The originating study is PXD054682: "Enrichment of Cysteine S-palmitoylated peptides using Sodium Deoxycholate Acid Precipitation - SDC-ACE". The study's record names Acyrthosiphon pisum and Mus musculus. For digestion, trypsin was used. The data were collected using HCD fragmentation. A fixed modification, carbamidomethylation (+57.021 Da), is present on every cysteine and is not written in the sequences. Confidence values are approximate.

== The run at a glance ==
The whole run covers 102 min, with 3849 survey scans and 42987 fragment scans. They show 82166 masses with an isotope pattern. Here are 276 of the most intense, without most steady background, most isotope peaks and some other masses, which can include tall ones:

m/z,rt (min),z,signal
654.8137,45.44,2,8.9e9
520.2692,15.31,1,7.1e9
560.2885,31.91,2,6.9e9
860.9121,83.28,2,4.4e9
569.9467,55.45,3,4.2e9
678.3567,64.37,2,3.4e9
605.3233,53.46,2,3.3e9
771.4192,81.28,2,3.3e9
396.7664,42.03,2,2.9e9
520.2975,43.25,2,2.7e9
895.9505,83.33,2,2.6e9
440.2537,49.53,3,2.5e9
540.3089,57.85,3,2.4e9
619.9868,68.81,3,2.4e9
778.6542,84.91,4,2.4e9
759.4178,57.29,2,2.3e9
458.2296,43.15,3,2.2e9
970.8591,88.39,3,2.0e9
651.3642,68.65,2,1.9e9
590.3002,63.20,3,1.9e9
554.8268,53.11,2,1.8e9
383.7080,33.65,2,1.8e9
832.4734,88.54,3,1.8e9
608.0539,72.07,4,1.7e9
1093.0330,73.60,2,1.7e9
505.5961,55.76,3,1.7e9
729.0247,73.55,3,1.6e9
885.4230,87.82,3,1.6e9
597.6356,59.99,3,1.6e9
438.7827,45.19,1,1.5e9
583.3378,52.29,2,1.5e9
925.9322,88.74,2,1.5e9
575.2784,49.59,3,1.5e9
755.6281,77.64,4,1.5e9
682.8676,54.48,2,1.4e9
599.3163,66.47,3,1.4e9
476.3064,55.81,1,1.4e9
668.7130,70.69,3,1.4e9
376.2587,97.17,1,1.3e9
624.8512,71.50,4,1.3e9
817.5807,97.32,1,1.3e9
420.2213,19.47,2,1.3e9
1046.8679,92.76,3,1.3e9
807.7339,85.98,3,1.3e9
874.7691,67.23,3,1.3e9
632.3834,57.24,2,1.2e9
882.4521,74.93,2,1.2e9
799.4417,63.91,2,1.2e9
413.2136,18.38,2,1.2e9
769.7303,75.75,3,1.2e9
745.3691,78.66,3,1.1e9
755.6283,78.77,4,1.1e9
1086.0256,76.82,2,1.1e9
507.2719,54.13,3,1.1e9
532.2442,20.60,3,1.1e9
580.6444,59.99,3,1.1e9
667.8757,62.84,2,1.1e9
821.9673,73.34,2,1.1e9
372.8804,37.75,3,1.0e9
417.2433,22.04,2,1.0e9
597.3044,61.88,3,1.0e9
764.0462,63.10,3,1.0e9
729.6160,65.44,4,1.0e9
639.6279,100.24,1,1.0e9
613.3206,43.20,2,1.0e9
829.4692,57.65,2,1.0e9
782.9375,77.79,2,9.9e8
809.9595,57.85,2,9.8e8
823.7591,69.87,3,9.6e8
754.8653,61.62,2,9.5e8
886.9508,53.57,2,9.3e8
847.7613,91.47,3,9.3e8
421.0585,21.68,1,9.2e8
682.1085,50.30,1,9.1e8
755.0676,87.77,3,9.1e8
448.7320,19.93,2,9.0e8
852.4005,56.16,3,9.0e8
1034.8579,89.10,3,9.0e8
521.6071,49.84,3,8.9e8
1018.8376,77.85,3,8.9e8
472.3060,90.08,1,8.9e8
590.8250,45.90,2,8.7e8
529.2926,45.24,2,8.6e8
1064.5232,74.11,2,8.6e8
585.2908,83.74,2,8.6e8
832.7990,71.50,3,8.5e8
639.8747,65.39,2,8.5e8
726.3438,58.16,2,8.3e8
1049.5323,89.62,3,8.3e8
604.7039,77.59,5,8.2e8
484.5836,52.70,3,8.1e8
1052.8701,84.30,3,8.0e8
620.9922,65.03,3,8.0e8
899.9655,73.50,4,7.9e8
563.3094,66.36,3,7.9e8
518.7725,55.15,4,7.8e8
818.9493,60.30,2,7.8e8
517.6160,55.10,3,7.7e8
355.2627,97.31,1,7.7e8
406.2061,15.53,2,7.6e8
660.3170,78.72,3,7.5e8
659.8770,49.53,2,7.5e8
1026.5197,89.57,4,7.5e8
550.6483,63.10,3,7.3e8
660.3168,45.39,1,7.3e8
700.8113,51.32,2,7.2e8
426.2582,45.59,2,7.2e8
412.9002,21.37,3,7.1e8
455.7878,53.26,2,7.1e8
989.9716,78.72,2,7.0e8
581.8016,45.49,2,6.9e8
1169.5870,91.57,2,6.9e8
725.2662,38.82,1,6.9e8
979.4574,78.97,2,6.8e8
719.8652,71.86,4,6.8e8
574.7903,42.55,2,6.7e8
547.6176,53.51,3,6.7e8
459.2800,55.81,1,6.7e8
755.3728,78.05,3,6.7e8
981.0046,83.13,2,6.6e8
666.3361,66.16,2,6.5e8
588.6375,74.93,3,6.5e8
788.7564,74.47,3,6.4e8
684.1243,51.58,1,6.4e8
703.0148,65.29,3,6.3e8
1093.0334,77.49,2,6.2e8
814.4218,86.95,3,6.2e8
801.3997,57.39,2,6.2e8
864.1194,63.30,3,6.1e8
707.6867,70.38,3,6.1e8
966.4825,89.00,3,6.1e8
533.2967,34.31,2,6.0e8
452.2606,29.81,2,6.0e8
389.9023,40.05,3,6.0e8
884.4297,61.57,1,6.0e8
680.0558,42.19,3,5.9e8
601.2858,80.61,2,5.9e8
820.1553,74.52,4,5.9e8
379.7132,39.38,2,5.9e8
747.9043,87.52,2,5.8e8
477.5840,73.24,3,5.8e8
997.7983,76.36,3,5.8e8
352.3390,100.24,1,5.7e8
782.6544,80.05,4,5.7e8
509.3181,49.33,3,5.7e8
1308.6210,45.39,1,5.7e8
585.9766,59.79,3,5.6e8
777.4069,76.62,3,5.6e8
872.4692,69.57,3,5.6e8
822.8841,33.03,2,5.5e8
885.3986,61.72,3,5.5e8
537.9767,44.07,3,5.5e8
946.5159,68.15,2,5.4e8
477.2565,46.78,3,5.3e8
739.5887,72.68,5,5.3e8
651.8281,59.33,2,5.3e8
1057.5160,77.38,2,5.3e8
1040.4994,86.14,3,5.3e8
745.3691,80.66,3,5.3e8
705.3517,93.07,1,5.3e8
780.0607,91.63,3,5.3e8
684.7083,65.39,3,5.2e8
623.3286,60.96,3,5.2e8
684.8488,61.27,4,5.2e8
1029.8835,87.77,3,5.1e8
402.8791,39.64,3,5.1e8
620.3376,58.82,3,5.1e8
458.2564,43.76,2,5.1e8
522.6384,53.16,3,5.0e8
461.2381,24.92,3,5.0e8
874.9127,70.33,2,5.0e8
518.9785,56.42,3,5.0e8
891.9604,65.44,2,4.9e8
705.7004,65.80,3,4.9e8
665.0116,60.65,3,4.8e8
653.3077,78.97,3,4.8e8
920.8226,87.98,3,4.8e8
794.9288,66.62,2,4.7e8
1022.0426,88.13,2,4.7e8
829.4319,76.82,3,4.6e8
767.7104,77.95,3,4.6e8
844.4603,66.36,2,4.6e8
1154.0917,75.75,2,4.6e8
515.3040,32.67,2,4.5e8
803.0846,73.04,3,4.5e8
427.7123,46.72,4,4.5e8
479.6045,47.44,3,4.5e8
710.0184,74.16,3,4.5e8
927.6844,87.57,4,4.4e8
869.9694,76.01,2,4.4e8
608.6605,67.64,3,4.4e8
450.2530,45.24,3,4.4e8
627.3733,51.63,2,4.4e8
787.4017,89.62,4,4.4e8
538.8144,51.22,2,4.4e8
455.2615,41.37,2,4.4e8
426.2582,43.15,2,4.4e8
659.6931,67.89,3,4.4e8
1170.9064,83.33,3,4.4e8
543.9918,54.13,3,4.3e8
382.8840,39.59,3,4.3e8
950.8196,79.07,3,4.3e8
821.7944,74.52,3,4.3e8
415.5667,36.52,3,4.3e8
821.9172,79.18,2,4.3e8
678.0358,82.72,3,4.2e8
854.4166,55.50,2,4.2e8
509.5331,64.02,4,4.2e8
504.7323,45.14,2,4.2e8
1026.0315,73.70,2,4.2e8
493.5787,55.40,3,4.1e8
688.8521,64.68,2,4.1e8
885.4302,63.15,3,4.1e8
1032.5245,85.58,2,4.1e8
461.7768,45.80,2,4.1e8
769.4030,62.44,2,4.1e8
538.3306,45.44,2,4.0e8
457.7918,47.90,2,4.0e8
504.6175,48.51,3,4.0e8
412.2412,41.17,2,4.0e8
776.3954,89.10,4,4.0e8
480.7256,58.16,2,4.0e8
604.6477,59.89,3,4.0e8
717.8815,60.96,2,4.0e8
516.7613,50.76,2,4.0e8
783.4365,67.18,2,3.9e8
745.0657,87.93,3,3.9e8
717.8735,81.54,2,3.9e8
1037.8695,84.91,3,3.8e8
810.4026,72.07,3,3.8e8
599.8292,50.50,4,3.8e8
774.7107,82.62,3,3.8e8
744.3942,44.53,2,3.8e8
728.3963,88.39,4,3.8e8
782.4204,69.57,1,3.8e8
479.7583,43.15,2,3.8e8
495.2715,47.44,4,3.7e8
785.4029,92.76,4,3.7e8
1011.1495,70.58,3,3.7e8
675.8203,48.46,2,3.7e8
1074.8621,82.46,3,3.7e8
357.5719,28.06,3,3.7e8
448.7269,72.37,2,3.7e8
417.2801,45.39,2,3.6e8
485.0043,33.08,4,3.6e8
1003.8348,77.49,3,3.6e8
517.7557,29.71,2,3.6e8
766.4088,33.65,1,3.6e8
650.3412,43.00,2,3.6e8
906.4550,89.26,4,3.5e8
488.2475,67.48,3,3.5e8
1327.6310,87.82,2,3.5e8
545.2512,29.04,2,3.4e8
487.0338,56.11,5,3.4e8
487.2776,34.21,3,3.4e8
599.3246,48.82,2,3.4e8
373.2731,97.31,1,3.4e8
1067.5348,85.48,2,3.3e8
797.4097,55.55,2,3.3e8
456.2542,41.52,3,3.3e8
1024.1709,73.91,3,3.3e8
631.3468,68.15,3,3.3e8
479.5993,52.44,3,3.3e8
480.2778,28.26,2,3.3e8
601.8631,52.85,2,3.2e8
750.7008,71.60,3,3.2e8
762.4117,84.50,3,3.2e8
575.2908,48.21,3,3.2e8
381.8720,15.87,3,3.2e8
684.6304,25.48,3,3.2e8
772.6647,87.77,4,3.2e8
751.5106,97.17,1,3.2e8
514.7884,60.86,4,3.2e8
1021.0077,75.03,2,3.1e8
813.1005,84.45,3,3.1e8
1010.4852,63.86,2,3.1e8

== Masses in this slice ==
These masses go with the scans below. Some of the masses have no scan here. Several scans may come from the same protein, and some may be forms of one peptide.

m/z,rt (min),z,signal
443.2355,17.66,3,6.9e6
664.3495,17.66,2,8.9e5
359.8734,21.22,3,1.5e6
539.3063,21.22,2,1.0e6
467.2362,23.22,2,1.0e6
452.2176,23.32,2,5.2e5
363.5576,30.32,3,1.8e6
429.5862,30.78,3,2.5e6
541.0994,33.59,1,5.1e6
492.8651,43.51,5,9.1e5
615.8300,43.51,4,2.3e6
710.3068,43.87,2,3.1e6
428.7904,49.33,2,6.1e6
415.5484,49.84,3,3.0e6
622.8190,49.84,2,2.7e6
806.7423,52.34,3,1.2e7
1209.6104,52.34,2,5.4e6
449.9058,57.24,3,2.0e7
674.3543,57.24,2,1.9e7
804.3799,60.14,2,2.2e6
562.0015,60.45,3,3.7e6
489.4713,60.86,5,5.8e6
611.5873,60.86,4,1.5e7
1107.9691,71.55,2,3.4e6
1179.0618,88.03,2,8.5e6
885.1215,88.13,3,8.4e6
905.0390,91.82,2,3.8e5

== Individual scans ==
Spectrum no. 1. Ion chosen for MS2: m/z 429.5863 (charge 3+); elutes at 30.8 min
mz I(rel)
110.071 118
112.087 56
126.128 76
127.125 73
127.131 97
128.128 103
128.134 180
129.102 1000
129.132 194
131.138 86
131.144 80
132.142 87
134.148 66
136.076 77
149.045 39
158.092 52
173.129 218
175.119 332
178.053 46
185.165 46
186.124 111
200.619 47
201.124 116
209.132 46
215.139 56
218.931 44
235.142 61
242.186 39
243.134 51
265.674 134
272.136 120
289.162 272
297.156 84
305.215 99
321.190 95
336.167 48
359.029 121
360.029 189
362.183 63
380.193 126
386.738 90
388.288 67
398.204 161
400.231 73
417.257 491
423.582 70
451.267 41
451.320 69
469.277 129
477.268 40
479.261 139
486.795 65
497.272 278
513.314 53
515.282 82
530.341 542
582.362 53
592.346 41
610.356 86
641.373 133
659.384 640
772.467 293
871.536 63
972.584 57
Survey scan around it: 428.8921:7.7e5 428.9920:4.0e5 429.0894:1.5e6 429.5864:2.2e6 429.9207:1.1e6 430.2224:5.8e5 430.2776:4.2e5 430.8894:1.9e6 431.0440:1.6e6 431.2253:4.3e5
ID: EGKTVIELKNR
Probability: 99%
Competing matches: nothing close
Peaks accounted for: 659.384 (y5+), 530.341 (y4+), 417.257 (y3+), 175.119 (y1+), 772.467 (y6+), 497.272 (b5-H2O+), 289.162 (y2+), 173.129 (internal TV-CO), 398.204 (b4-H2O+), 265.674 (y4++), 641.373 (y5-H2O+), 272.136 (y2-NH3+), 201.124 (internal TV), 186.124 (internal GK), 321.190 (y5-H2O++), 386.738 (y6++), 610.356 (b6-H2O+), 297.156 (b3-H2O+), 515.282 (b5+), 400.231 (y3-NH3+), 423.582 (precursor-H2O+++), 486.795 (y8++), 871.536 (y7+), 972.584 (y8+), 215.139 (internal IE-CO), 112.087 (imm(R-NH3)), 513.314 (y4-NH3+), 158.092 (y1-NH3+), 243.134 (internal IE), 200.619 (y3-NH3++), 209.132 (y3++), 242.186 (internal LK)

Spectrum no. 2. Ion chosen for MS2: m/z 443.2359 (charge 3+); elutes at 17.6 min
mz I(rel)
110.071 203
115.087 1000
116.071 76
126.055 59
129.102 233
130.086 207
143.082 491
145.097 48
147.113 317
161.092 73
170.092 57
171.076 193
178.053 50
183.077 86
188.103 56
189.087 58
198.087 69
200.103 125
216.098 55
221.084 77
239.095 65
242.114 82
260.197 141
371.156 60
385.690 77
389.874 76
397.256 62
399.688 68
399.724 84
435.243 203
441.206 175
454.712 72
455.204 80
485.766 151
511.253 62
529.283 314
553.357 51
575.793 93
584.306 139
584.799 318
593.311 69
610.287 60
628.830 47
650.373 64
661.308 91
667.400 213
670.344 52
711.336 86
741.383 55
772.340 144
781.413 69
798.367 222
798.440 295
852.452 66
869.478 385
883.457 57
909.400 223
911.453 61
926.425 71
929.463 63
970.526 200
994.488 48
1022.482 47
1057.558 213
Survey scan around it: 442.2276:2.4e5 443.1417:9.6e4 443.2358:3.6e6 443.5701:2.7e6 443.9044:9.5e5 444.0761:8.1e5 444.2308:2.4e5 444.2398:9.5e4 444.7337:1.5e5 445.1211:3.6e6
ID: AAQSTAMNRHIK
Probability: 99%
Competing matches: nothing close
Peaks accounted for: 115.087 (a2+), 143.082 (b2+), 869.478 (y7+), 584.799 (y10-NH3++), 147.113 (y1+), 529.283 (y9++), 798.440 (y6+), 129.102 (y1-H2O+), 1057.558 (y9+), 667.400 (y5+), 130.086 (y1-NH3+), 110.071 (imm(H)), 435.243 (y7++), 970.526 (y8+), 171.076 (internal ST-H2O), 441.206 (b5-H2O+), 485.766 (y8++), 260.197 (y2+), 584.306 (y10-H2O++), 200.103 (internal AQ), 399.724 (y6++), 161.092 (internal ST-CO), 781.413 (y6-NH3+), 593.311 (y10++), 198.087 (internal QS-H2O), 852.452 (y7-NH3+), 650.373 (y5-NH3+), 397.256 (y3+), 189.087 (internal ST), 188.103 (internal QS-CO), 216.098 (internal QS), 553.357 (y4+), 628.830 (y11++)

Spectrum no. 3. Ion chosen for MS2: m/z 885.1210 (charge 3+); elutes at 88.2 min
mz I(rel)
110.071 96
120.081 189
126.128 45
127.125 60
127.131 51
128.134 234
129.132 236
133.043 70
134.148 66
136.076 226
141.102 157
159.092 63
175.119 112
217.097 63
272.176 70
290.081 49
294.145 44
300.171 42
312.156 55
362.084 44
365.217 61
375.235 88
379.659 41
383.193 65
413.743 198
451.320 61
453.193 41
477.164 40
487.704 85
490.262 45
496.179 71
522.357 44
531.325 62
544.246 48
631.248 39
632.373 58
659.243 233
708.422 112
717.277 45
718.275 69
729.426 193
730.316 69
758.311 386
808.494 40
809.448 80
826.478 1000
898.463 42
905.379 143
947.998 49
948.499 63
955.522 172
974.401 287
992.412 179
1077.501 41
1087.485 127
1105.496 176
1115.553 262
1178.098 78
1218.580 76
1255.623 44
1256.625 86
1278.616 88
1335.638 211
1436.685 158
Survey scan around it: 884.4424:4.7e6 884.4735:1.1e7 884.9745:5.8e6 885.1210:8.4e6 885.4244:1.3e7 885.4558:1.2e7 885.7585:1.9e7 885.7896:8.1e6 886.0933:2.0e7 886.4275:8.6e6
ID: no peptide assigned
Some peaks fit a peptide that may have been co-isolated: HGGEDYVFSLLTGYCEPPTGVSLR/3 at m/z 885.42, with 175.119 (y1+), 375.235 (y3+), 496.179 (b5+), 531.325 (y5+), 632.373 (y6+), 659.243 (b6+), 729.426 (y7+), 758.311 (b7+), 826.478 (y8+), 905.379 (b8+), 955.522 (y9+), 992.412 (b9+), 1105.496 (b10+), 1115.553 (y10+), 1218.580 (b11+), 1278.616 (y11+), 1335.638 (y12+), 1436.685 (y13+)

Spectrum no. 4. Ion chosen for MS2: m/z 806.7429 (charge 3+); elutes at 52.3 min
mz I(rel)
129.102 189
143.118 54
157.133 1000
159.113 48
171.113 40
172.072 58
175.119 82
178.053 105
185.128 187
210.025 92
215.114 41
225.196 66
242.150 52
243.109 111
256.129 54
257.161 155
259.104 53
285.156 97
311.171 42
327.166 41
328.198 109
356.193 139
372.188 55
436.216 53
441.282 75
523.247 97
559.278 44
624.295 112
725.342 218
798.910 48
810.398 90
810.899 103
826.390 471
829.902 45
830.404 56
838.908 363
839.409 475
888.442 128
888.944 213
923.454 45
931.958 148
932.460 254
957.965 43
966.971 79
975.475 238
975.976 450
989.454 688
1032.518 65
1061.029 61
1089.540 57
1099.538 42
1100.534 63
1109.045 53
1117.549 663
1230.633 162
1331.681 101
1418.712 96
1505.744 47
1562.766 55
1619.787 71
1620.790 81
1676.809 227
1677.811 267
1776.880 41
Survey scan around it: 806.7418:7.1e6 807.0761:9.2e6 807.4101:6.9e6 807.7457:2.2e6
ID: AIGGGLSSVGGGSSTIKYTTTSSSSR
Probability: 99%
Competing matches: nothing close
Peaks accounted for: 157.133 (a2+), 989.454 (y9+), 1117.549 (y10+), 839.409 (y17++ M+1), 826.390 (y8+), 975.976 (y20++ M+1), 838.908 (y17++), 1677.811 (y17+ M+1), 932.460 (y19++ M+1), 975.475 (y20++), 1676.809 (y17+), 725.342 (y7+), 888.944 (y18++ M+1), 185.128 (b2+), 1230.633 (y11+), 931.958 (y19++), 356.193 (b5+), 888.442 (y18++), 624.295 (y6+), 328.198 (a5+), 810.899 (y16++ M+1), 1331.681 (y12+), 523.247 (y5+), 285.156 (internal IGGG), 1418.712 (y13+), 810.398 (y16++), 175.119 (y1+), 1620.790 (y16+ M+1), 1619.787 (y16+), 172.072 (internal GGG), 830.404 (y17-H2O++ M+1), 1562.766 (y15+), 143.118 (internal IG-CO), 436.216 (y4+), 259.104 (internal GGGS), 1109.045 (y24-NH3++), 242.150 (b3+), 1505.744 (y14+), 829.902 (y17-H2O++), 559.278 (y10++), 1099.538 (y10-H2O+), 171.113 (internal IG)

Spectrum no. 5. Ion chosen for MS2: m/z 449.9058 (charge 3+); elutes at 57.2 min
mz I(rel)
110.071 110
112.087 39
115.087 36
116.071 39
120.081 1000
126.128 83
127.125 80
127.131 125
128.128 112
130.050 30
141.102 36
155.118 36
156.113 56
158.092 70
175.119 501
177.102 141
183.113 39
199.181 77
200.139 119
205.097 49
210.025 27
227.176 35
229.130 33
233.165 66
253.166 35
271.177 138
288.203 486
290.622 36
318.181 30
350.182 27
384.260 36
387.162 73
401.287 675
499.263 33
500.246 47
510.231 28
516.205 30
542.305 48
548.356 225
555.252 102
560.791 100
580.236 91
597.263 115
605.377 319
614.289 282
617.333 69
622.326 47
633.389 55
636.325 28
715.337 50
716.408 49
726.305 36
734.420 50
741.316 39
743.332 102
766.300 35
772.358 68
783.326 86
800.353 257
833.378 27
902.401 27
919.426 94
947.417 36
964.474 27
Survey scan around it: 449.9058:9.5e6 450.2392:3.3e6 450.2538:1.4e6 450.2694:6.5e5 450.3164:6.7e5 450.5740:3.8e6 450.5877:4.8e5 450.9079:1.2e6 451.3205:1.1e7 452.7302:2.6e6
ID: NLRDDEGFIIR
Probability: 99%
Competing matches: nothing close
Peaks accounted for: 120.081 (imm(F)), 401.287 (y3+), 175.119 (y1+), 288.203 (y2+), 605.377 (y5+), 614.289 (b5+), 800.353 (b7+), 548.356 (y4+), 177.102 (internal GF-CO), 271.177 (y2-NH3+), 200.139 (a2+), 597.263 (b5-NH3+), 743.332 (b6+), 560.791 (y9++), 919.426 (a8+), 783.326 (b7-NH3+), 199.181 (internal II-CO), 387.162 (internal RDD), 158.092 (y1-NH3+), 617.333 (y10++), 772.358 (a7+), 715.337 (a6+), 734.420 (y6+), 205.097 (internal GF), 716.408 (y6-H2O+), 500.246 (internal LRDD), 112.087 (imm(R-NH3)), 947.417 (b8+), 726.305 (b6-NH3+), 384.260 (y3-NH3+), 227.176 (internal II), 499.263 (b4+), 318.181 (internal GFI), 516.205 (internal RDDE), 964.474 (y8+)

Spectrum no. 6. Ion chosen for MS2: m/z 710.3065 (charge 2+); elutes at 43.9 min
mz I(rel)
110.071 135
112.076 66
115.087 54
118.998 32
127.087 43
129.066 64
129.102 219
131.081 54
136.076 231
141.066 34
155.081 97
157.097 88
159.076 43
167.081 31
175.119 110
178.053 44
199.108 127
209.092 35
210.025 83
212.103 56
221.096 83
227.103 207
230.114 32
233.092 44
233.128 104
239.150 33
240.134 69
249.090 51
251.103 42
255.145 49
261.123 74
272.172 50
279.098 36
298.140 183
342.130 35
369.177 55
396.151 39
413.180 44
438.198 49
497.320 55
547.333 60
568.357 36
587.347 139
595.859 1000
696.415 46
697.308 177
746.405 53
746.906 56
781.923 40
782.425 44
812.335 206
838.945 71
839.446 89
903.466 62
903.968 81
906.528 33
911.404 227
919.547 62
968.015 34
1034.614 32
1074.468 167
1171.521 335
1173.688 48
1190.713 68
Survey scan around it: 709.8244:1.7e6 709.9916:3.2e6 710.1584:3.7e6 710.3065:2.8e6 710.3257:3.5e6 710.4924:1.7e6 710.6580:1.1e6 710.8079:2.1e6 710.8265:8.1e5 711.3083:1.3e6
ID: M(ox)TPYVDCYAQR
Probability: 99%
Competing matches: nothing close
Peaks accounted for: 1171.521 (y9+), 136.076 (imm(Y)), 911.404 (y7+), 812.335 (y6+), 697.308 (y5+), 1074.468 (y8+), 175.119 (y1+), 221.096 (a2+), 249.090 (b2+)

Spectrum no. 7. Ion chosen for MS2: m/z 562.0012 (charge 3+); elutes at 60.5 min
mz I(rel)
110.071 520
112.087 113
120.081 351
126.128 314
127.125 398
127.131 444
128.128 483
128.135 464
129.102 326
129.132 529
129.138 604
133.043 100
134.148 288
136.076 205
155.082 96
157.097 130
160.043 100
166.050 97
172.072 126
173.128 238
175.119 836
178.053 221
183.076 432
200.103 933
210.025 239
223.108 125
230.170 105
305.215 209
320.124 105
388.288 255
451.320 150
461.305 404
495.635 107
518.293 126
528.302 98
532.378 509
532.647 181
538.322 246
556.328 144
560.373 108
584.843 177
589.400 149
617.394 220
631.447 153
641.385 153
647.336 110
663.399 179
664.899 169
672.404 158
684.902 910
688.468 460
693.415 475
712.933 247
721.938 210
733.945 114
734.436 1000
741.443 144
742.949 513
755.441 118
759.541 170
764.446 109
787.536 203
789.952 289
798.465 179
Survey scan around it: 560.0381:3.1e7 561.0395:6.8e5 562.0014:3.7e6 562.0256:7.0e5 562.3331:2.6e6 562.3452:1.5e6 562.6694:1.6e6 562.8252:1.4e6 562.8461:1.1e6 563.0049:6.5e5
ID: AQVSLLIRRELTER
Probability: 85%
Competing matches: nothing close
Peaks accounted for: 734.436 (y12-NH3++), 200.103 (b2+), 684.902 (y11-NH3++), 175.119 (y1+), 742.949 (y12++), 693.415 (y11++), 183.076 (b2-NH3+), 538.322 (y13+++), 798.465 (y13-NH3++), 584.843 (y9-NH3++), 641.385 (y10-NH3++), 556.328 (precursor-NH3+++), 518.293 (y4+), 755.441 (b13++), 733.945 (y12-H2O++), 112.087 (imm(R-NH3)), 647.336 (y5+), 495.635 (y12+++), 528.302 (y8-NH3++)

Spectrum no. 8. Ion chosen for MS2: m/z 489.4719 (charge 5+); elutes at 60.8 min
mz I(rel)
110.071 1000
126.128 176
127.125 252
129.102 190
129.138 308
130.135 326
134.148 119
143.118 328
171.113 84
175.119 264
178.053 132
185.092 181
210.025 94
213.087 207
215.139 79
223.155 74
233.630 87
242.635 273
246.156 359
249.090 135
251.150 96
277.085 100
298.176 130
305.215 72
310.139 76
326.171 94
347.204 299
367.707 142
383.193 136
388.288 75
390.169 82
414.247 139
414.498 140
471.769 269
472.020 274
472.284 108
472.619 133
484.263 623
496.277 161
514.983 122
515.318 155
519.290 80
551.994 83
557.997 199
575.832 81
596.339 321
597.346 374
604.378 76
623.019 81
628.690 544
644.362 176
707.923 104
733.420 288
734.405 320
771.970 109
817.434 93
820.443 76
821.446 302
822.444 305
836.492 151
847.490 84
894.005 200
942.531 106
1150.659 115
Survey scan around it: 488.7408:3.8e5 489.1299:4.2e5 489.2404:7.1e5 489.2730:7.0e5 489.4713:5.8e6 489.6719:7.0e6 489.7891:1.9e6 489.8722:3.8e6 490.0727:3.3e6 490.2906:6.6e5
ID: M(ox)EIGLPDEKGRLQILHIHTAR
Probability: 99%
Competing matches: nothing close
Peaks accounted for: 110.071 (imm(H)), 484.263 (y4+), 628.690 (y16+++), 597.346 (y5+), 246.156 (y2+), 143.118 (internal IG-CO), 596.339 (y15+++), 734.405 (y6+), 347.204 (y3+), 242.635 (y4++), 175.119 (y1+), 213.087 (b2-CH4SO+), 894.005 (y15++), 557.997 (y14+++), 496.277 (b5-CH4SO+), 515.318 (y13+++ M+1), 836.492 (y14++), 367.707 (y6++), 383.193 (b4-CH4SO+), 249.090 (a2+), 472.619 (y12+++ M+1), 514.983 (y13+++), 771.970 (y13++), 472.284 (y12+++), 942.531 (y16++), 707.923 (y12++), 277.085 (b2+), 251.150 (internal LH), 326.171 (b3-CH4SO+), 233.630 (y4-H2O++), 847.490 (y7+), 171.113 (internal IG), 390.169 (b3+), 223.155 (internal LH-CO)

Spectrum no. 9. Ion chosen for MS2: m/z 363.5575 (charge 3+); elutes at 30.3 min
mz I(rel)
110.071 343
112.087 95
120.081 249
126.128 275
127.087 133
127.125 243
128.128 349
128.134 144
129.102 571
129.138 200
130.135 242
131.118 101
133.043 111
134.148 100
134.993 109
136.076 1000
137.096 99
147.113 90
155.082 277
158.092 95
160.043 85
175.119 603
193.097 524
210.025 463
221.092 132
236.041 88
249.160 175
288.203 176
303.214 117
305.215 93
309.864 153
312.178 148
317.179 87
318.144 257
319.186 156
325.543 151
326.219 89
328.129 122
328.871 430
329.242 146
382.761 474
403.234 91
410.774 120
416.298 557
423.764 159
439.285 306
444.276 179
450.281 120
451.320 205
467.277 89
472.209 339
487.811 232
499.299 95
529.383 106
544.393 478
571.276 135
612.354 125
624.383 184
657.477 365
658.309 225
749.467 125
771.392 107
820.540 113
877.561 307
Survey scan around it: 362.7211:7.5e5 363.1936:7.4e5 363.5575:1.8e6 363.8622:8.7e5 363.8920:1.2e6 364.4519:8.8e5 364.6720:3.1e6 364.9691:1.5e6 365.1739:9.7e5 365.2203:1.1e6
ID: NPGYIKLRK
Probability: 80%
Competing matches: NPGYLKLRK 20%
Fragments explained for the leading candidate: 136.076 (imm(Y)), 129.102 (y1-H2O+), 416.298 (y3+), 544.393 (y4+), 657.477 (y5+), 877.561 (y7+), 439.285 (y7++), 318.144 (internal PGY), 487.811 (y8++), 325.543 (y8+++), 329.242 (y5++), 410.774 (y6++), 303.214 (y2+), 820.540 (y6+), 112.087 (imm(R-NH3)), 147.113 (y1+)

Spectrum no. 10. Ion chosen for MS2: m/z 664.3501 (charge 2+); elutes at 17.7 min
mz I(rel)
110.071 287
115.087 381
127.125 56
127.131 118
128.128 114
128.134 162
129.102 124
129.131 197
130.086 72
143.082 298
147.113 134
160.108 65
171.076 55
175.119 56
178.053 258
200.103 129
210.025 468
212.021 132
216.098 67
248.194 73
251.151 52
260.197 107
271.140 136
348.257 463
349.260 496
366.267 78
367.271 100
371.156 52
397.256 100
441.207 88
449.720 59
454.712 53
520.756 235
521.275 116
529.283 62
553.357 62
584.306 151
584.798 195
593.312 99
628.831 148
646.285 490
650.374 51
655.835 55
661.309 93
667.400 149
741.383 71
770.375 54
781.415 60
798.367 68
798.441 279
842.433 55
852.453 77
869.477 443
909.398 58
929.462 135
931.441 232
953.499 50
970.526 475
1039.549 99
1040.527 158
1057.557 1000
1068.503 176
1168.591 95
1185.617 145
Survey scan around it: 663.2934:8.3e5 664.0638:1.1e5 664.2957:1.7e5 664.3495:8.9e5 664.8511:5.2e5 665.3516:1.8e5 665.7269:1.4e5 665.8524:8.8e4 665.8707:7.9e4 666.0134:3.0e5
Same neutral mass as scan 2, at another charge and at about the same time. Recurring here: that scan's y5+, y6+, y7+, y8+, y9+, y9++, y10++ and y11++.
ID: AAQSTAMNRHIK
Probability: 99%
Competing matches: nothing close
Peaks accounted for: 1057.557 (y9+), 970.526 (y8+), 869.477 (y7+), 115.087 (a2+), 143.082 (b2+), 110.071 (imm(H)), 798.441 (y6+), 931.441 (b9+), 584.798 (y10-NH3++), 1068.503 (b10+), 1040.527 (y9-NH3+), 584.306 (y10-H2O++), 667.400 (y5+), 628.831 (y11++), 1185.617 (y10+), 271.140 (b3+), 147.113 (y1+), 200.103 (internal AQ), 129.102 (y1-H2O+), 260.197 (y2+), 397.256 (y3+), 593.312 (y10++), 1039.549 (y9-H2O+), 1168.591 (y10-NH3+), 441.207 (b5-H2O+), 852.453 (y7-NH3+), 130.086 (y1-NH3+), 216.098 (internal QS), 553.357 (y4+), 529.283 (y9++), 781.415 (y6-NH3+), 655.835 (precursor-NH3++), 251.151 (internal HI), 650.374 (y5-NH3+), 953.499 (y8-NH3+)

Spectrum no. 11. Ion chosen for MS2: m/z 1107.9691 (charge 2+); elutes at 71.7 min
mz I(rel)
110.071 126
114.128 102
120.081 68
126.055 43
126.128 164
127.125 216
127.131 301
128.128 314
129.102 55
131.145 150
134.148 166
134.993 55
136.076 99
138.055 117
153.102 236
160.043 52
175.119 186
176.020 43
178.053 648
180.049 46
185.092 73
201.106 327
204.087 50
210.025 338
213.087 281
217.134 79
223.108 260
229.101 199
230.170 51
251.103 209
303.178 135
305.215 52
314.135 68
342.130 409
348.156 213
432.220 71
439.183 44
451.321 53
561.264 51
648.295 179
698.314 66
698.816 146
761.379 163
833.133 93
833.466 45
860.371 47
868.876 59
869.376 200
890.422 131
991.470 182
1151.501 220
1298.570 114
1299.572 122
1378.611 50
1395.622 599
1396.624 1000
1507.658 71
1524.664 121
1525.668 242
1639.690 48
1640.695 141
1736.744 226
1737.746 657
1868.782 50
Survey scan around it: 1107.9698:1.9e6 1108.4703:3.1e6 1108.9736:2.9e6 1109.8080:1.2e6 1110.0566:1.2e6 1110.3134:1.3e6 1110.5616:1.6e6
ID: SYPMPDEPFCTELSEEQR
Probability: 99%
Competing matches: nothing close
Peaks accounted for: 1396.624 (y11+ M+1), 1395.622 (y11+), 342.130 (internal PDE), 223.108 (a2+), 1736.744 (y14+), 1151.501 (y9+), 348.156 (b3+), 251.103 (b2+), 175.119 (y1+), 991.470 (y8+), 648.295 (y5+), 761.379 (y6+), 303.178 (y2+), 890.422 (y7+), 1299.572 (y10+ M+1), 1524.664 (y12+), 1298.570 (y10+), 136.076 (imm(Y)), 432.220 (y3+), 120.081 (imm(F)), 698.314 (y11++), 868.876 (y14++), 561.264 (y4+), 1639.690 (y13+), 439.183 (internal PDEP)

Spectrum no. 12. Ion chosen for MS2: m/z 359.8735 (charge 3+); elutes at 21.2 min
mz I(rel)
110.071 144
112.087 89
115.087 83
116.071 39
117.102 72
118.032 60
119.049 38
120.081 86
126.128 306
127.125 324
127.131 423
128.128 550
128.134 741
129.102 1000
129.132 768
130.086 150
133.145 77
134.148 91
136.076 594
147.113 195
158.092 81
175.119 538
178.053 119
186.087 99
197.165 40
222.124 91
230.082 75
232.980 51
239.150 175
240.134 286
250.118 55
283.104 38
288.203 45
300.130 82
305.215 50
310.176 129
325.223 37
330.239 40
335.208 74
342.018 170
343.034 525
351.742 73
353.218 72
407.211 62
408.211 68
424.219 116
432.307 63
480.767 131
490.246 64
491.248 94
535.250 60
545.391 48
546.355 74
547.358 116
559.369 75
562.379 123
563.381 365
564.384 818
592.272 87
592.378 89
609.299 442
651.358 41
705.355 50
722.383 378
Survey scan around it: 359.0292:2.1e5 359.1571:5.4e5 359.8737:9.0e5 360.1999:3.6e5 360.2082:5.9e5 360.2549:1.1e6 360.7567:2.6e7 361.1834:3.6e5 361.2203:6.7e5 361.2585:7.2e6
ID: VQKIGQNYK
Probability: 99%
Competing matches: nothing close
Peaks accounted for: 129.102 (y1-H2O+), 136.076 (imm(Y)), 609.299 (y5+), 722.383 (y6+), 147.113 (y1+), 130.086 (y1-NH3+), 310.176 (y2+), 424.219 (y3+), 592.272 (y5-NH3+), 535.250 (y4-NH3+), 705.355 (y6-NH3+)

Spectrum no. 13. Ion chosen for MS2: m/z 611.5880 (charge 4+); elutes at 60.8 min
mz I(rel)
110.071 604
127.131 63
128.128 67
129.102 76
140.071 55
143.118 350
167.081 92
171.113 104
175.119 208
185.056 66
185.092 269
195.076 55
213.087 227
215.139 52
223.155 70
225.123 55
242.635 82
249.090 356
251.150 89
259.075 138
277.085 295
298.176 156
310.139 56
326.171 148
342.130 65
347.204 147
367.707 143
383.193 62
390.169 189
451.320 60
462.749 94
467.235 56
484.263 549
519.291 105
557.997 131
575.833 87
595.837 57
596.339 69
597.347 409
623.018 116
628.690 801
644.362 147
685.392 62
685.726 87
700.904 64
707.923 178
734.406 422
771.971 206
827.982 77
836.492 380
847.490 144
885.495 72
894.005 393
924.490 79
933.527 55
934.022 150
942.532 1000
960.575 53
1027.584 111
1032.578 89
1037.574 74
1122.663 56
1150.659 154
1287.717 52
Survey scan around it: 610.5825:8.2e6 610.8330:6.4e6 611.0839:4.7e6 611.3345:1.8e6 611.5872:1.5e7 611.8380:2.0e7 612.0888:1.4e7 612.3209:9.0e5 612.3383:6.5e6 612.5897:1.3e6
Same neutral mass as scan 8, in a different charge state and at about the same time. The peaks in common include scan 8's y12++, y13++, y14++, y14+++, y15++, y15+++, y16++ and y16+++.
ID: M(ox)EIGLPDEKGRLQILHIHTAR
Probability: 99%
Competing matches: nothing close
Peaks accounted for: 942.532 (y16++), 628.690 (y16+++), 110.071 (imm(H)), 484.263 (y4+), 734.406 (y6+), 597.347 (y5+), 894.005 (y15++), 836.492 (y14++), 249.090 (a2+), 143.118 (internal IG-CO), 277.085 (b2+), 213.087 (b2-CH4SO+), 175.119 (y1+), 771.971 (y13++), 390.169 (b3+), 707.923 (y12++), 934.022 (y16-NH3++), 326.171 (b3-CH4SO+), 347.204 (y3+), 847.490 (y7+), 367.707 (y6++), 259.075 (b2-H2O+), 557.997 (y14+++), 1027.584 (y18++), 171.113 (internal IG), 251.150 (internal LH), 685.726 (y18+++ M+1), 242.635 (y4++), 827.982 (y14-NH3++), 885.495 (y15-NH3++), 223.155 (internal LH-CO), 596.339 (y15+++), 342.130 (internal PDE), 383.193 (b4-CH4SO+), 685.392 (y18+++), 467.235 (y4-NH3+), 933.527 (y16-H2O++), 960.575 (y8+)

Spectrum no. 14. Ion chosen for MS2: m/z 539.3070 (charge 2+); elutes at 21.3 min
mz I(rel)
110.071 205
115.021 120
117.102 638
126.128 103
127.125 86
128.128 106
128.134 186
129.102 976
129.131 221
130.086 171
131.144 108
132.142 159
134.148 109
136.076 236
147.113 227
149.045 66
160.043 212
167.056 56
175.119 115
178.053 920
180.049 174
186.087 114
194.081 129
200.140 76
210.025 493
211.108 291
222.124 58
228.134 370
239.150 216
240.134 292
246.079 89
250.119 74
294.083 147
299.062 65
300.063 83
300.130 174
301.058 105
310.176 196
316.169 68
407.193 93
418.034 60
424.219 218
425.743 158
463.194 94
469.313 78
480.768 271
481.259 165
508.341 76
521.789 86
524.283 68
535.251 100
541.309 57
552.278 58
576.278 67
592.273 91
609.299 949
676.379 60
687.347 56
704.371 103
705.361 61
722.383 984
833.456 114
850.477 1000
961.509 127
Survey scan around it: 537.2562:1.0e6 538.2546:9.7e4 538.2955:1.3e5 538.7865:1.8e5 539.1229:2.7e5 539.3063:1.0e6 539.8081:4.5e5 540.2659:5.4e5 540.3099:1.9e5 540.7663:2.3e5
Same neutral mass as scan 12, at another charge and at about the same time. Shared peaks include scan 12's y1+, y2+, y3+, y5+ and y6+.
ID: VQKIGQNYK
Probability: 99%
Competing matches: nothing close
Peaks accounted for: 850.477 (y7+), 722.383 (y6+), 129.102 (y1-H2O+), 609.299 (y5+), 228.134 (b2+), 211.108 (b2-NH3+), 136.076 (imm(Y)), 147.113 (y1+), 424.219 (y3+), 310.176 (y2+), 300.130 (internal GQN), 130.086 (y1-NH3+), 481.259 (y8-NH3++), 425.743 (y7++), 961.509 (y8-NH3+), 186.087 (internal GQ), 833.456 (y7-NH3+), 535.251 (y4-NH3+), 463.194 (internal GQNY), 407.193 (y3-NH3+), 592.273 (y5-NH3+), 469.313 (b4+), 200.140 (a2+), 705.361 (y6-NH3+), 552.278 (y4+)

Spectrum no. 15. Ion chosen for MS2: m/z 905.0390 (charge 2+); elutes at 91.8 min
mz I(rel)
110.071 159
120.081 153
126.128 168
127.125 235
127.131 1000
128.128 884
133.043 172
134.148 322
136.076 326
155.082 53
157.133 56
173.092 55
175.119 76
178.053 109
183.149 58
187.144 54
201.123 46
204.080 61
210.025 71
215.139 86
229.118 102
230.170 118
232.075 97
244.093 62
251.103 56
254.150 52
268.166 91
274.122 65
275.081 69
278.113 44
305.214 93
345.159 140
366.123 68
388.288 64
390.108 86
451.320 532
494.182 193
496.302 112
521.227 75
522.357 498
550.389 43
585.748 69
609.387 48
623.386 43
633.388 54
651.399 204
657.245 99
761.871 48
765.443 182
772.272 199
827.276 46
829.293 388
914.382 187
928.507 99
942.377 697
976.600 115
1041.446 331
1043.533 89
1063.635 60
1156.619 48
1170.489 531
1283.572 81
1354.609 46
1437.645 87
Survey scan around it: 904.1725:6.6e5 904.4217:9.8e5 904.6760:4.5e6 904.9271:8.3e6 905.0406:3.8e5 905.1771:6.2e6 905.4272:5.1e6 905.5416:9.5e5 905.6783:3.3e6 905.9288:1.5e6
ID: no confident match

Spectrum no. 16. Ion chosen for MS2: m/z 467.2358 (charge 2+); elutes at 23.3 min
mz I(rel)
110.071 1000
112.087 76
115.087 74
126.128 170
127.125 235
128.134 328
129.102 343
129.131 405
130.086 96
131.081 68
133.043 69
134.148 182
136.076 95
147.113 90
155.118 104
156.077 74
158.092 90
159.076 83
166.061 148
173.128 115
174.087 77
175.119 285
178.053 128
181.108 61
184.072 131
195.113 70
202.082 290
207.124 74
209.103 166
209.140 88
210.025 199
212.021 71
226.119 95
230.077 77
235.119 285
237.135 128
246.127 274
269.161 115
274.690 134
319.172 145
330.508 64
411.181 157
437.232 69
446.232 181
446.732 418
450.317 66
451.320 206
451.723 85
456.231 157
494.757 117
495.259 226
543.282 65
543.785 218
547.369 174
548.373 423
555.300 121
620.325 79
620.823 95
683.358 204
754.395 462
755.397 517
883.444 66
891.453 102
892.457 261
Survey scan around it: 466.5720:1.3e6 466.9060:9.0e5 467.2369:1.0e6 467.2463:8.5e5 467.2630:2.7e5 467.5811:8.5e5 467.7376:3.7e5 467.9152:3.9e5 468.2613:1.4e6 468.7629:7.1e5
ID: CIHVYNK
Probability: 35%
Competing matches: nothing close
Peaks accounted for: 110.071 (imm(H)), 129.102 (y1-H2O+), 246.127 (a2+), 411.181 (b3+), 130.086 (y1-NH3+), 136.076 (imm(Y)), 147.113 (y1+), 133.043 (a1+)
Likely interfering peptide: GGSLPPHAQVHGSR/3 at m/z 467.25, with 175.119 (y1+), 202.082 (b3+), 319.172 (y3+), 456.231 (y4+), 555.300 (y5+), 683.358 (y6+), 754.395 (y7+), 891.453 (y8+)

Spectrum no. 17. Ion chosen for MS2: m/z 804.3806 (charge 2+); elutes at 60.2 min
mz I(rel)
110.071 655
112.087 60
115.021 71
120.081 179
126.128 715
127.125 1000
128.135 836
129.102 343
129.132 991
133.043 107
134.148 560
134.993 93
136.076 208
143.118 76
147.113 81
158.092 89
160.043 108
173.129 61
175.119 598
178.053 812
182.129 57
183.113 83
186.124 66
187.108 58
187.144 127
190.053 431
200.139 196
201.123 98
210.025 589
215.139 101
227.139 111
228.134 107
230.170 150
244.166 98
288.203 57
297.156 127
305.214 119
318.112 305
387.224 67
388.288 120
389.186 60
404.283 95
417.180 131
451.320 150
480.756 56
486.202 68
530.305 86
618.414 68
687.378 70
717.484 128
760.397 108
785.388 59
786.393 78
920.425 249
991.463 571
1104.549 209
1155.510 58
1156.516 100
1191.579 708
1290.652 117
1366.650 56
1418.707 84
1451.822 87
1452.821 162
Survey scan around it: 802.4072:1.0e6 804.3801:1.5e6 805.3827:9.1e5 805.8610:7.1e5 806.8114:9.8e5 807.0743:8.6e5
ID: (ac)-M(ox)QVSIACTEQNLR
Probability: 99%
Competing matches: nothing close
Peaks accounted for: 1191.579 (y10+), 175.119 (y1+), 991.463 (y8+), 190.053 (b1+), 318.112 (b2+), 920.425 (y7+), 1104.549 (y9+), 417.180 (b3+), 1290.652 (y11+), 760.397 (y6+), 133.043 (imm(C(cam))), 158.092 (y1-NH3+), 530.305 (y4+), 1418.707 (y12+), 486.202 (b4-H2O+), 389.186 (a3+), 112.087 (imm(R-NH3)), 288.203 (y2+)

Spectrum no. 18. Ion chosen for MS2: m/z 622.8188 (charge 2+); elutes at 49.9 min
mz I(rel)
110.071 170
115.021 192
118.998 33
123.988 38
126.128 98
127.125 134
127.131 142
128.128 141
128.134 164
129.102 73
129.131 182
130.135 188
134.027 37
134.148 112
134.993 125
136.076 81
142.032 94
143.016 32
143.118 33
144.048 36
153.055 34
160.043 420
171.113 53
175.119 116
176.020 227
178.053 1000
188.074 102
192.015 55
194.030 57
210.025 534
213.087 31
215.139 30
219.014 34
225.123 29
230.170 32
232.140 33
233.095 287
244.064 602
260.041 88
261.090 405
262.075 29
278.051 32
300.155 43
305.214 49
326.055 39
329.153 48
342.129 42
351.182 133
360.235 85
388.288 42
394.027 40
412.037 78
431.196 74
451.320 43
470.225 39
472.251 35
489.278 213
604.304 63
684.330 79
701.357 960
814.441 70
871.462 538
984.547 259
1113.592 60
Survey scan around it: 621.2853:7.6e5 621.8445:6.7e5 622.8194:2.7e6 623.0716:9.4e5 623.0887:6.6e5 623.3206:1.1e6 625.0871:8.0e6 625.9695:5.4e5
ID: MEIGLPDEKGR
Probability: 99%
Competing matches: nothing close
Peaks accounted for: 701.357 (y6+), 871.462 (y8+), 261.090 (b2+), 233.095 (a2+), 984.547 (y9+), 489.278 (y4+), 351.182 (y6++), 175.119 (y1+), 360.235 (y3+), 684.330 (y6-NH3+), 431.196 (b4+), 814.441 (y7+), 604.304 (y5+), 1113.592 (y10+), 300.155 (internal EIG), 342.129 (internal PDE), 470.225 (internal PDEK), 472.251 (y4-NH3+), 232.140 (y2+)

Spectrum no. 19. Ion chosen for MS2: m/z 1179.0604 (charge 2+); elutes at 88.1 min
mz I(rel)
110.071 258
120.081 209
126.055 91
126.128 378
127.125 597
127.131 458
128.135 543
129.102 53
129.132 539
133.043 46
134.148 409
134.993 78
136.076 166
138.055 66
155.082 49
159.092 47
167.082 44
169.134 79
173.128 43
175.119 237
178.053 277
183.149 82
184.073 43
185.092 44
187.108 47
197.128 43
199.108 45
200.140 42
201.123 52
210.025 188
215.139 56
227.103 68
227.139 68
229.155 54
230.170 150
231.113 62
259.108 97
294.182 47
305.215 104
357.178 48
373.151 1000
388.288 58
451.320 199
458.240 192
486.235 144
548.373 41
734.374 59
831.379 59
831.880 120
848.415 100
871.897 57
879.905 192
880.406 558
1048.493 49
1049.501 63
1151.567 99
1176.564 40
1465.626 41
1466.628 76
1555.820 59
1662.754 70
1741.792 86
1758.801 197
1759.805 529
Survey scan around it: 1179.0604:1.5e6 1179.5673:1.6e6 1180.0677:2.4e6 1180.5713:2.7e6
ID: (pyro)-QFNLIPPVCEQAENHFFQR
Probability: 99%
Competing matches: nothing close
Peaks accounted for: 373.151 (b3+), 110.071 (imm(H)), 175.119 (y1+), 120.081 (imm(F)), 1758.801 (y14+), 879.905 (y14++), 458.240 (a4+), 486.235 (b4+), 848.415 (y6+), 259.108 (b2+), 1049.501 (y8+ M+1), 231.113 (a2+), 734.374 (y5+), 831.379 (y13++), 871.897 (b15-H2O++), 1048.493 (y8+), 294.182 (internal PPV), 133.043 (imm(C(cam))), 1465.626 (y11+), 1176.564 (y9+)

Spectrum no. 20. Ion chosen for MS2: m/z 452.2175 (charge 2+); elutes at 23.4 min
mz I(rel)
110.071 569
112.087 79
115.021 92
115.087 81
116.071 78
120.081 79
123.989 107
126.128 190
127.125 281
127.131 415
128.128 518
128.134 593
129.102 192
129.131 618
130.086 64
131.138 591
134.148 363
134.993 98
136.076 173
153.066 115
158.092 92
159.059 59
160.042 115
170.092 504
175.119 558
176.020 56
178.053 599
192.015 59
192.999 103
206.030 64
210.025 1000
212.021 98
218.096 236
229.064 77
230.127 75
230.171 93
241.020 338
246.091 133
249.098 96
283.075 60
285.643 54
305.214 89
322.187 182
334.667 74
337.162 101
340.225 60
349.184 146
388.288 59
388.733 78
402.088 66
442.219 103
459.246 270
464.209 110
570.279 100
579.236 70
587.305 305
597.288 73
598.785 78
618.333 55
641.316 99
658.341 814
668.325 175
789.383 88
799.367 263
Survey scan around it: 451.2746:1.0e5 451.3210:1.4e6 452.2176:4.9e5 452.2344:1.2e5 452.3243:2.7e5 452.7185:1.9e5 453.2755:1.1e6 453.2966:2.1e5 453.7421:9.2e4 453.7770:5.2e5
ID: NMAQHFR
Probability: 99%
Competing matches: nothing close
Peaks accounted for: 658.341 (y5+), 110.071 (imm(H)), 175.119 (y1+), 587.305 (y4+), 459.246 (y3+), 218.096 (a2+), 322.187 (y2+), 246.091 (b2+), 442.219 (y3-NH3+), 337.162 (internal AQH), 570.279 (y4-NH3+), 641.316 (y5-NH3+), 158.092 (y1-NH3+), 789.383 (y6+), 112.087 (imm(R-NH3)), 120.081 (imm(F)), 229.064 (b2-NH3+), 285.643 (y4-NH3++)

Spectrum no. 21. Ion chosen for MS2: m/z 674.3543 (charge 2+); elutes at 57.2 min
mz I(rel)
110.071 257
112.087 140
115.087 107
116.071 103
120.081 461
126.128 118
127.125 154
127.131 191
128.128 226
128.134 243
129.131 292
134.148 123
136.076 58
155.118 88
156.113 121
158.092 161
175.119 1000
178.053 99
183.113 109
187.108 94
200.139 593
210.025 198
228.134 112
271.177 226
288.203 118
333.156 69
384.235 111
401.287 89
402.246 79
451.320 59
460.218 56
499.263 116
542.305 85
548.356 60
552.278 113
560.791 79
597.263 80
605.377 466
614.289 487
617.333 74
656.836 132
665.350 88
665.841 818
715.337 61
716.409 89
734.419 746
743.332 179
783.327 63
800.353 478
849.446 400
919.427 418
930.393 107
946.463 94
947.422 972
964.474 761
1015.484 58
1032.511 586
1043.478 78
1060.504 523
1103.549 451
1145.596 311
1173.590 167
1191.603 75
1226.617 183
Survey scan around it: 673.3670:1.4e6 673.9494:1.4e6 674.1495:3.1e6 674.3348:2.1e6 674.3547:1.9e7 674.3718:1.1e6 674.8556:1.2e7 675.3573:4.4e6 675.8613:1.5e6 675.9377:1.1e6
Same neutral mass as scan 5, at another charge and at about the same time. Shared peaks include that scan's y2+, y3+, y4+, y5+, y6+, y8+, y9++ and y10++.
ID: NLRDDEGFIIR
Probability: 99%
Competing matches: nothing close
Peaks accounted for: 175.119 (y1+), 947.422 (b8+), 665.841 (precursor-NH3++), 964.474 (y8+), 734.419 (y6+), 200.139 (a2+), 1032.511 (a9+), 1060.504 (b9+), 614.289 (b5+), 800.353 (b7+), 605.377 (y5+), 120.081 (imm(F)), 1103.549 (y9-NH3+), 919.427 (a8+), 849.446 (y7+), 1145.596 (a10+), 271.177 (y2-NH3+), 743.332 (b6+), 1173.590 (b10+), 158.092 (y1-NH3+), 112.087 (imm(R-NH3)), 288.203 (y2+), 499.263 (b4+), 552.278 (y9-NH3++), 228.134 (b2+), 384.235 (b3+), 930.393 (b8-NH3+), 946.463 (y8-H2O+), 401.287 (y3+), 716.409 (y6-H2O+), 665.350 (precursor-H2O++), 597.263 (b5-NH3+), 560.791 (y9++), 1043.478 (b9-NH3+), 617.333 (y10++), 783.327 (b7-NH3+), 715.337 (a6+), 548.356 (y4+)

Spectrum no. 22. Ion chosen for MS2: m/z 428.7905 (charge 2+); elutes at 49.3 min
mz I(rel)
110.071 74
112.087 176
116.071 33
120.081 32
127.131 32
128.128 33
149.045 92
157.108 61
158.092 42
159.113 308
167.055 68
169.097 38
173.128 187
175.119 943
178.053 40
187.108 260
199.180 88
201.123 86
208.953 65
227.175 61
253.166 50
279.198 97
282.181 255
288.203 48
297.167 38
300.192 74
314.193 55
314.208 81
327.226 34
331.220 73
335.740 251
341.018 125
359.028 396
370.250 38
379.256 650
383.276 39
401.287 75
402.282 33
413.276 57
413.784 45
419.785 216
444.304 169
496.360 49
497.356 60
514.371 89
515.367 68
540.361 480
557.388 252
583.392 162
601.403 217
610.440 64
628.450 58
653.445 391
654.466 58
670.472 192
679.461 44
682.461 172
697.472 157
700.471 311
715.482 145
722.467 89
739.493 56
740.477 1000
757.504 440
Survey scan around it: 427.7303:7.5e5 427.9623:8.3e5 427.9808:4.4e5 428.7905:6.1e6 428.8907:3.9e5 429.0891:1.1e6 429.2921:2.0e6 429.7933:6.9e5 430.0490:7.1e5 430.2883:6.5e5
ID: VSLLIRR
Probability: 98%
Competing matches: nothing close
Peaks accounted for: 740.477 (y6-NH3+), 175.119 (y1+), 379.256 (y6++), 540.361 (y4-NH3+), 757.504 (y6+), 653.445 (y5-NH3+), 159.113 (a2+), 187.108 (b2+), 282.181 (b3-H2O+), 557.388 (y4+), 335.740 (y5++), 419.785 (precursor-H2O++), 670.472 (y5+), 173.128 (internal SL-CO), 112.087 (imm(R-NH3)), 682.461 (b6+), 444.304 (y3+), 279.198 (y4++), 199.180 (internal LL-CO), 201.123 (internal SL), 314.208 (internal SLL), 300.192 (b3+), 331.220 (y2+), 227.175 (internal LL), 157.108 (y1-H2O+), 654.466 (a6+), 413.276 (b4+), 739.493 (y6-H2O+), 314.193 (y2-NH3+), 496.360 (internal LLIR), 158.092 (y1-NH3+), 383.276 (internal LIR), 370.250 (y6-H2O++), 169.097 (b2-H2O+), 327.226 (y5-NH3++)

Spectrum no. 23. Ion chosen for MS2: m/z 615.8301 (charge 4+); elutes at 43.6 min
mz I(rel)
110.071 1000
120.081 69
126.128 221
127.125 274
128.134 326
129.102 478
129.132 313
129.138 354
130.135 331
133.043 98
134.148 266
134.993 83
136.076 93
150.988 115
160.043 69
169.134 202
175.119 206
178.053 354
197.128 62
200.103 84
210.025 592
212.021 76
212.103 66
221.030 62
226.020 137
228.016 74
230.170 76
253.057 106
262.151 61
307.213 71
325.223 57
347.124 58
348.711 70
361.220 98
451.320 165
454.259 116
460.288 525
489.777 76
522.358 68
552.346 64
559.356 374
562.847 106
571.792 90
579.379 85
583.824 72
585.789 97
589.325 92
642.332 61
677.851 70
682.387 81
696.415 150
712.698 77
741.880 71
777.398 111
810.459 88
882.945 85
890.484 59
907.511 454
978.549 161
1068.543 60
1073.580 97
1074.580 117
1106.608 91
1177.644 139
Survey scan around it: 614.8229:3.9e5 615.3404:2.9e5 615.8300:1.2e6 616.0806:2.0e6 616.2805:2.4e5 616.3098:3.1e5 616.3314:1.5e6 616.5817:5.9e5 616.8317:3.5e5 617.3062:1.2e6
ID: KPVKDFASCHLAQAPNHVVVSR
Probability: 99%
Competing matches: nothing close
Peaks accounted for: 110.071 (imm(H)), 460.288 (y4+), 907.511 (y8+), 559.356 (y5+), 175.119 (y1+), 169.134 (internal PV-CO), 978.549 (y9+), 696.415 (y6+), 1177.644 (y11+), 454.259 (y8++), 777.398 (b14++), 133.043 (imm(C(cam))), 361.220 (y3+), 585.789 (b10++), 589.325 (y11++), 1106.608 (y10+), 810.459 (y7+), 882.945 (b16++), 200.103 (internal AQ), 712.698 (y19+++), 489.777 (y9++), 741.880 (b13++), 307.213 (b3-H2O+), 677.851 (b12++), 348.711 (y6++), 120.081 (imm(F)), 212.103 (internal PN), 197.128 (internal PV), 262.151 (y2+), 642.332 (b11++), 1068.543 (y19++), 890.484 (y8-NH3+), 325.223 (b3+)

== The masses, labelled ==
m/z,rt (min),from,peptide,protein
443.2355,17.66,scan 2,AAQSTAMNRHIK,Nsf
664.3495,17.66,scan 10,AAQSTAMNRHIK,Nsf
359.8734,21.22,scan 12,VQKIGQNYK,Syn1
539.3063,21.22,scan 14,VQKIGQNYK,Syn1
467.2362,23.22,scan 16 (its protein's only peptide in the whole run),CIHVYNK (only a guess),"Mrpl14, if the peptide is right (rests on one peptide)"
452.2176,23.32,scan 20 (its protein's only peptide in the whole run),NMAQHFR,Plcg1 (rests on one peptide)
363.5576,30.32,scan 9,NPGYIKLRK (I or L uncertain),Phb2
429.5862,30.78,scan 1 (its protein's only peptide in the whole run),EGKTVIELKNR,Cd47 (rests on one peptide)
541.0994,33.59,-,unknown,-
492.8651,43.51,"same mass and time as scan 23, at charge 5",KPVKDFASCHLAQAPNHVVVSR,Tf
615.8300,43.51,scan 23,KPVKDFASCHLAQAPNHVVVSR,Tf
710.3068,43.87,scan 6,M(ox)TPYVDCYAQR,Cox4i2
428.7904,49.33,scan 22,VSLLIRR,Phb2
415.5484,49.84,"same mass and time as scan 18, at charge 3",MEIGLPDEKGR,Nsf
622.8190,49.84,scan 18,MEIGLPDEKGR,Nsf
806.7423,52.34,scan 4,AIGGGLSSVGGGSSTIKYTTTSSSSR,"KRT6A of Homo sapiens (or a close relative), a contaminant"
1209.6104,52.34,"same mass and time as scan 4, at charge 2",AIGGGLSSVGGGSSTIKYTTTSSSSR,"KRT6A of Homo sapiens (or a close relative), a contaminant"
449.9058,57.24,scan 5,NLRDDEGFIIR,Myo6
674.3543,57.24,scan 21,NLRDDEGFIIR,Myo6
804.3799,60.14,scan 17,(ac)-M(ox)QVSIACTEQNLR,Kcnab3
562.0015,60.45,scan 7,AQVSLLIRRELTER,Phb2
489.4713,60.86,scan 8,M(ox)EIGLPDEKGRLQILHIHTAR,Nsf
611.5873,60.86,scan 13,M(ox)EIGLPDEKGRLQILHIHTAR,Nsf
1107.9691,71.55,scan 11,SYPMPDEPFCTELSEEQR,Cox4i2
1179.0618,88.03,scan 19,(pyro)-QFNLIPPVCEQAENHFFQR,Kcnab3
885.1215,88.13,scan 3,unknown,-
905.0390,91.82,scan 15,unknown,-

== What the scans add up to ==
- Scans 2, 8, 10, 13 and 18: 3 peptides of Vesicle-fusing ATPase (Nsf, P46460). These scans cover residues 393-413 and 447-458 of its 744 residues.
- Scans 6 and 11: 2 peptides of Cytochrome c oxidase subunit 4 isoform 2, mitochondrial (Cox4i2, Q91W29). These scans cover residues 35-63 of its 172 residues.
- Scans 7, 9 and 22: 3 peptides of Prohibitin-2 (Phb2, O35129). These scans cover residues 158-171 and 245-253 of its 299 residues.
- Scans 17 and 19: 2 peptides of Potassium voltage-gated channel, shaker-related subfamily, beta member 3 (Kcnab3, Q8VD73). These scans cover residues 1-13 and 245-263 of its 404 residues.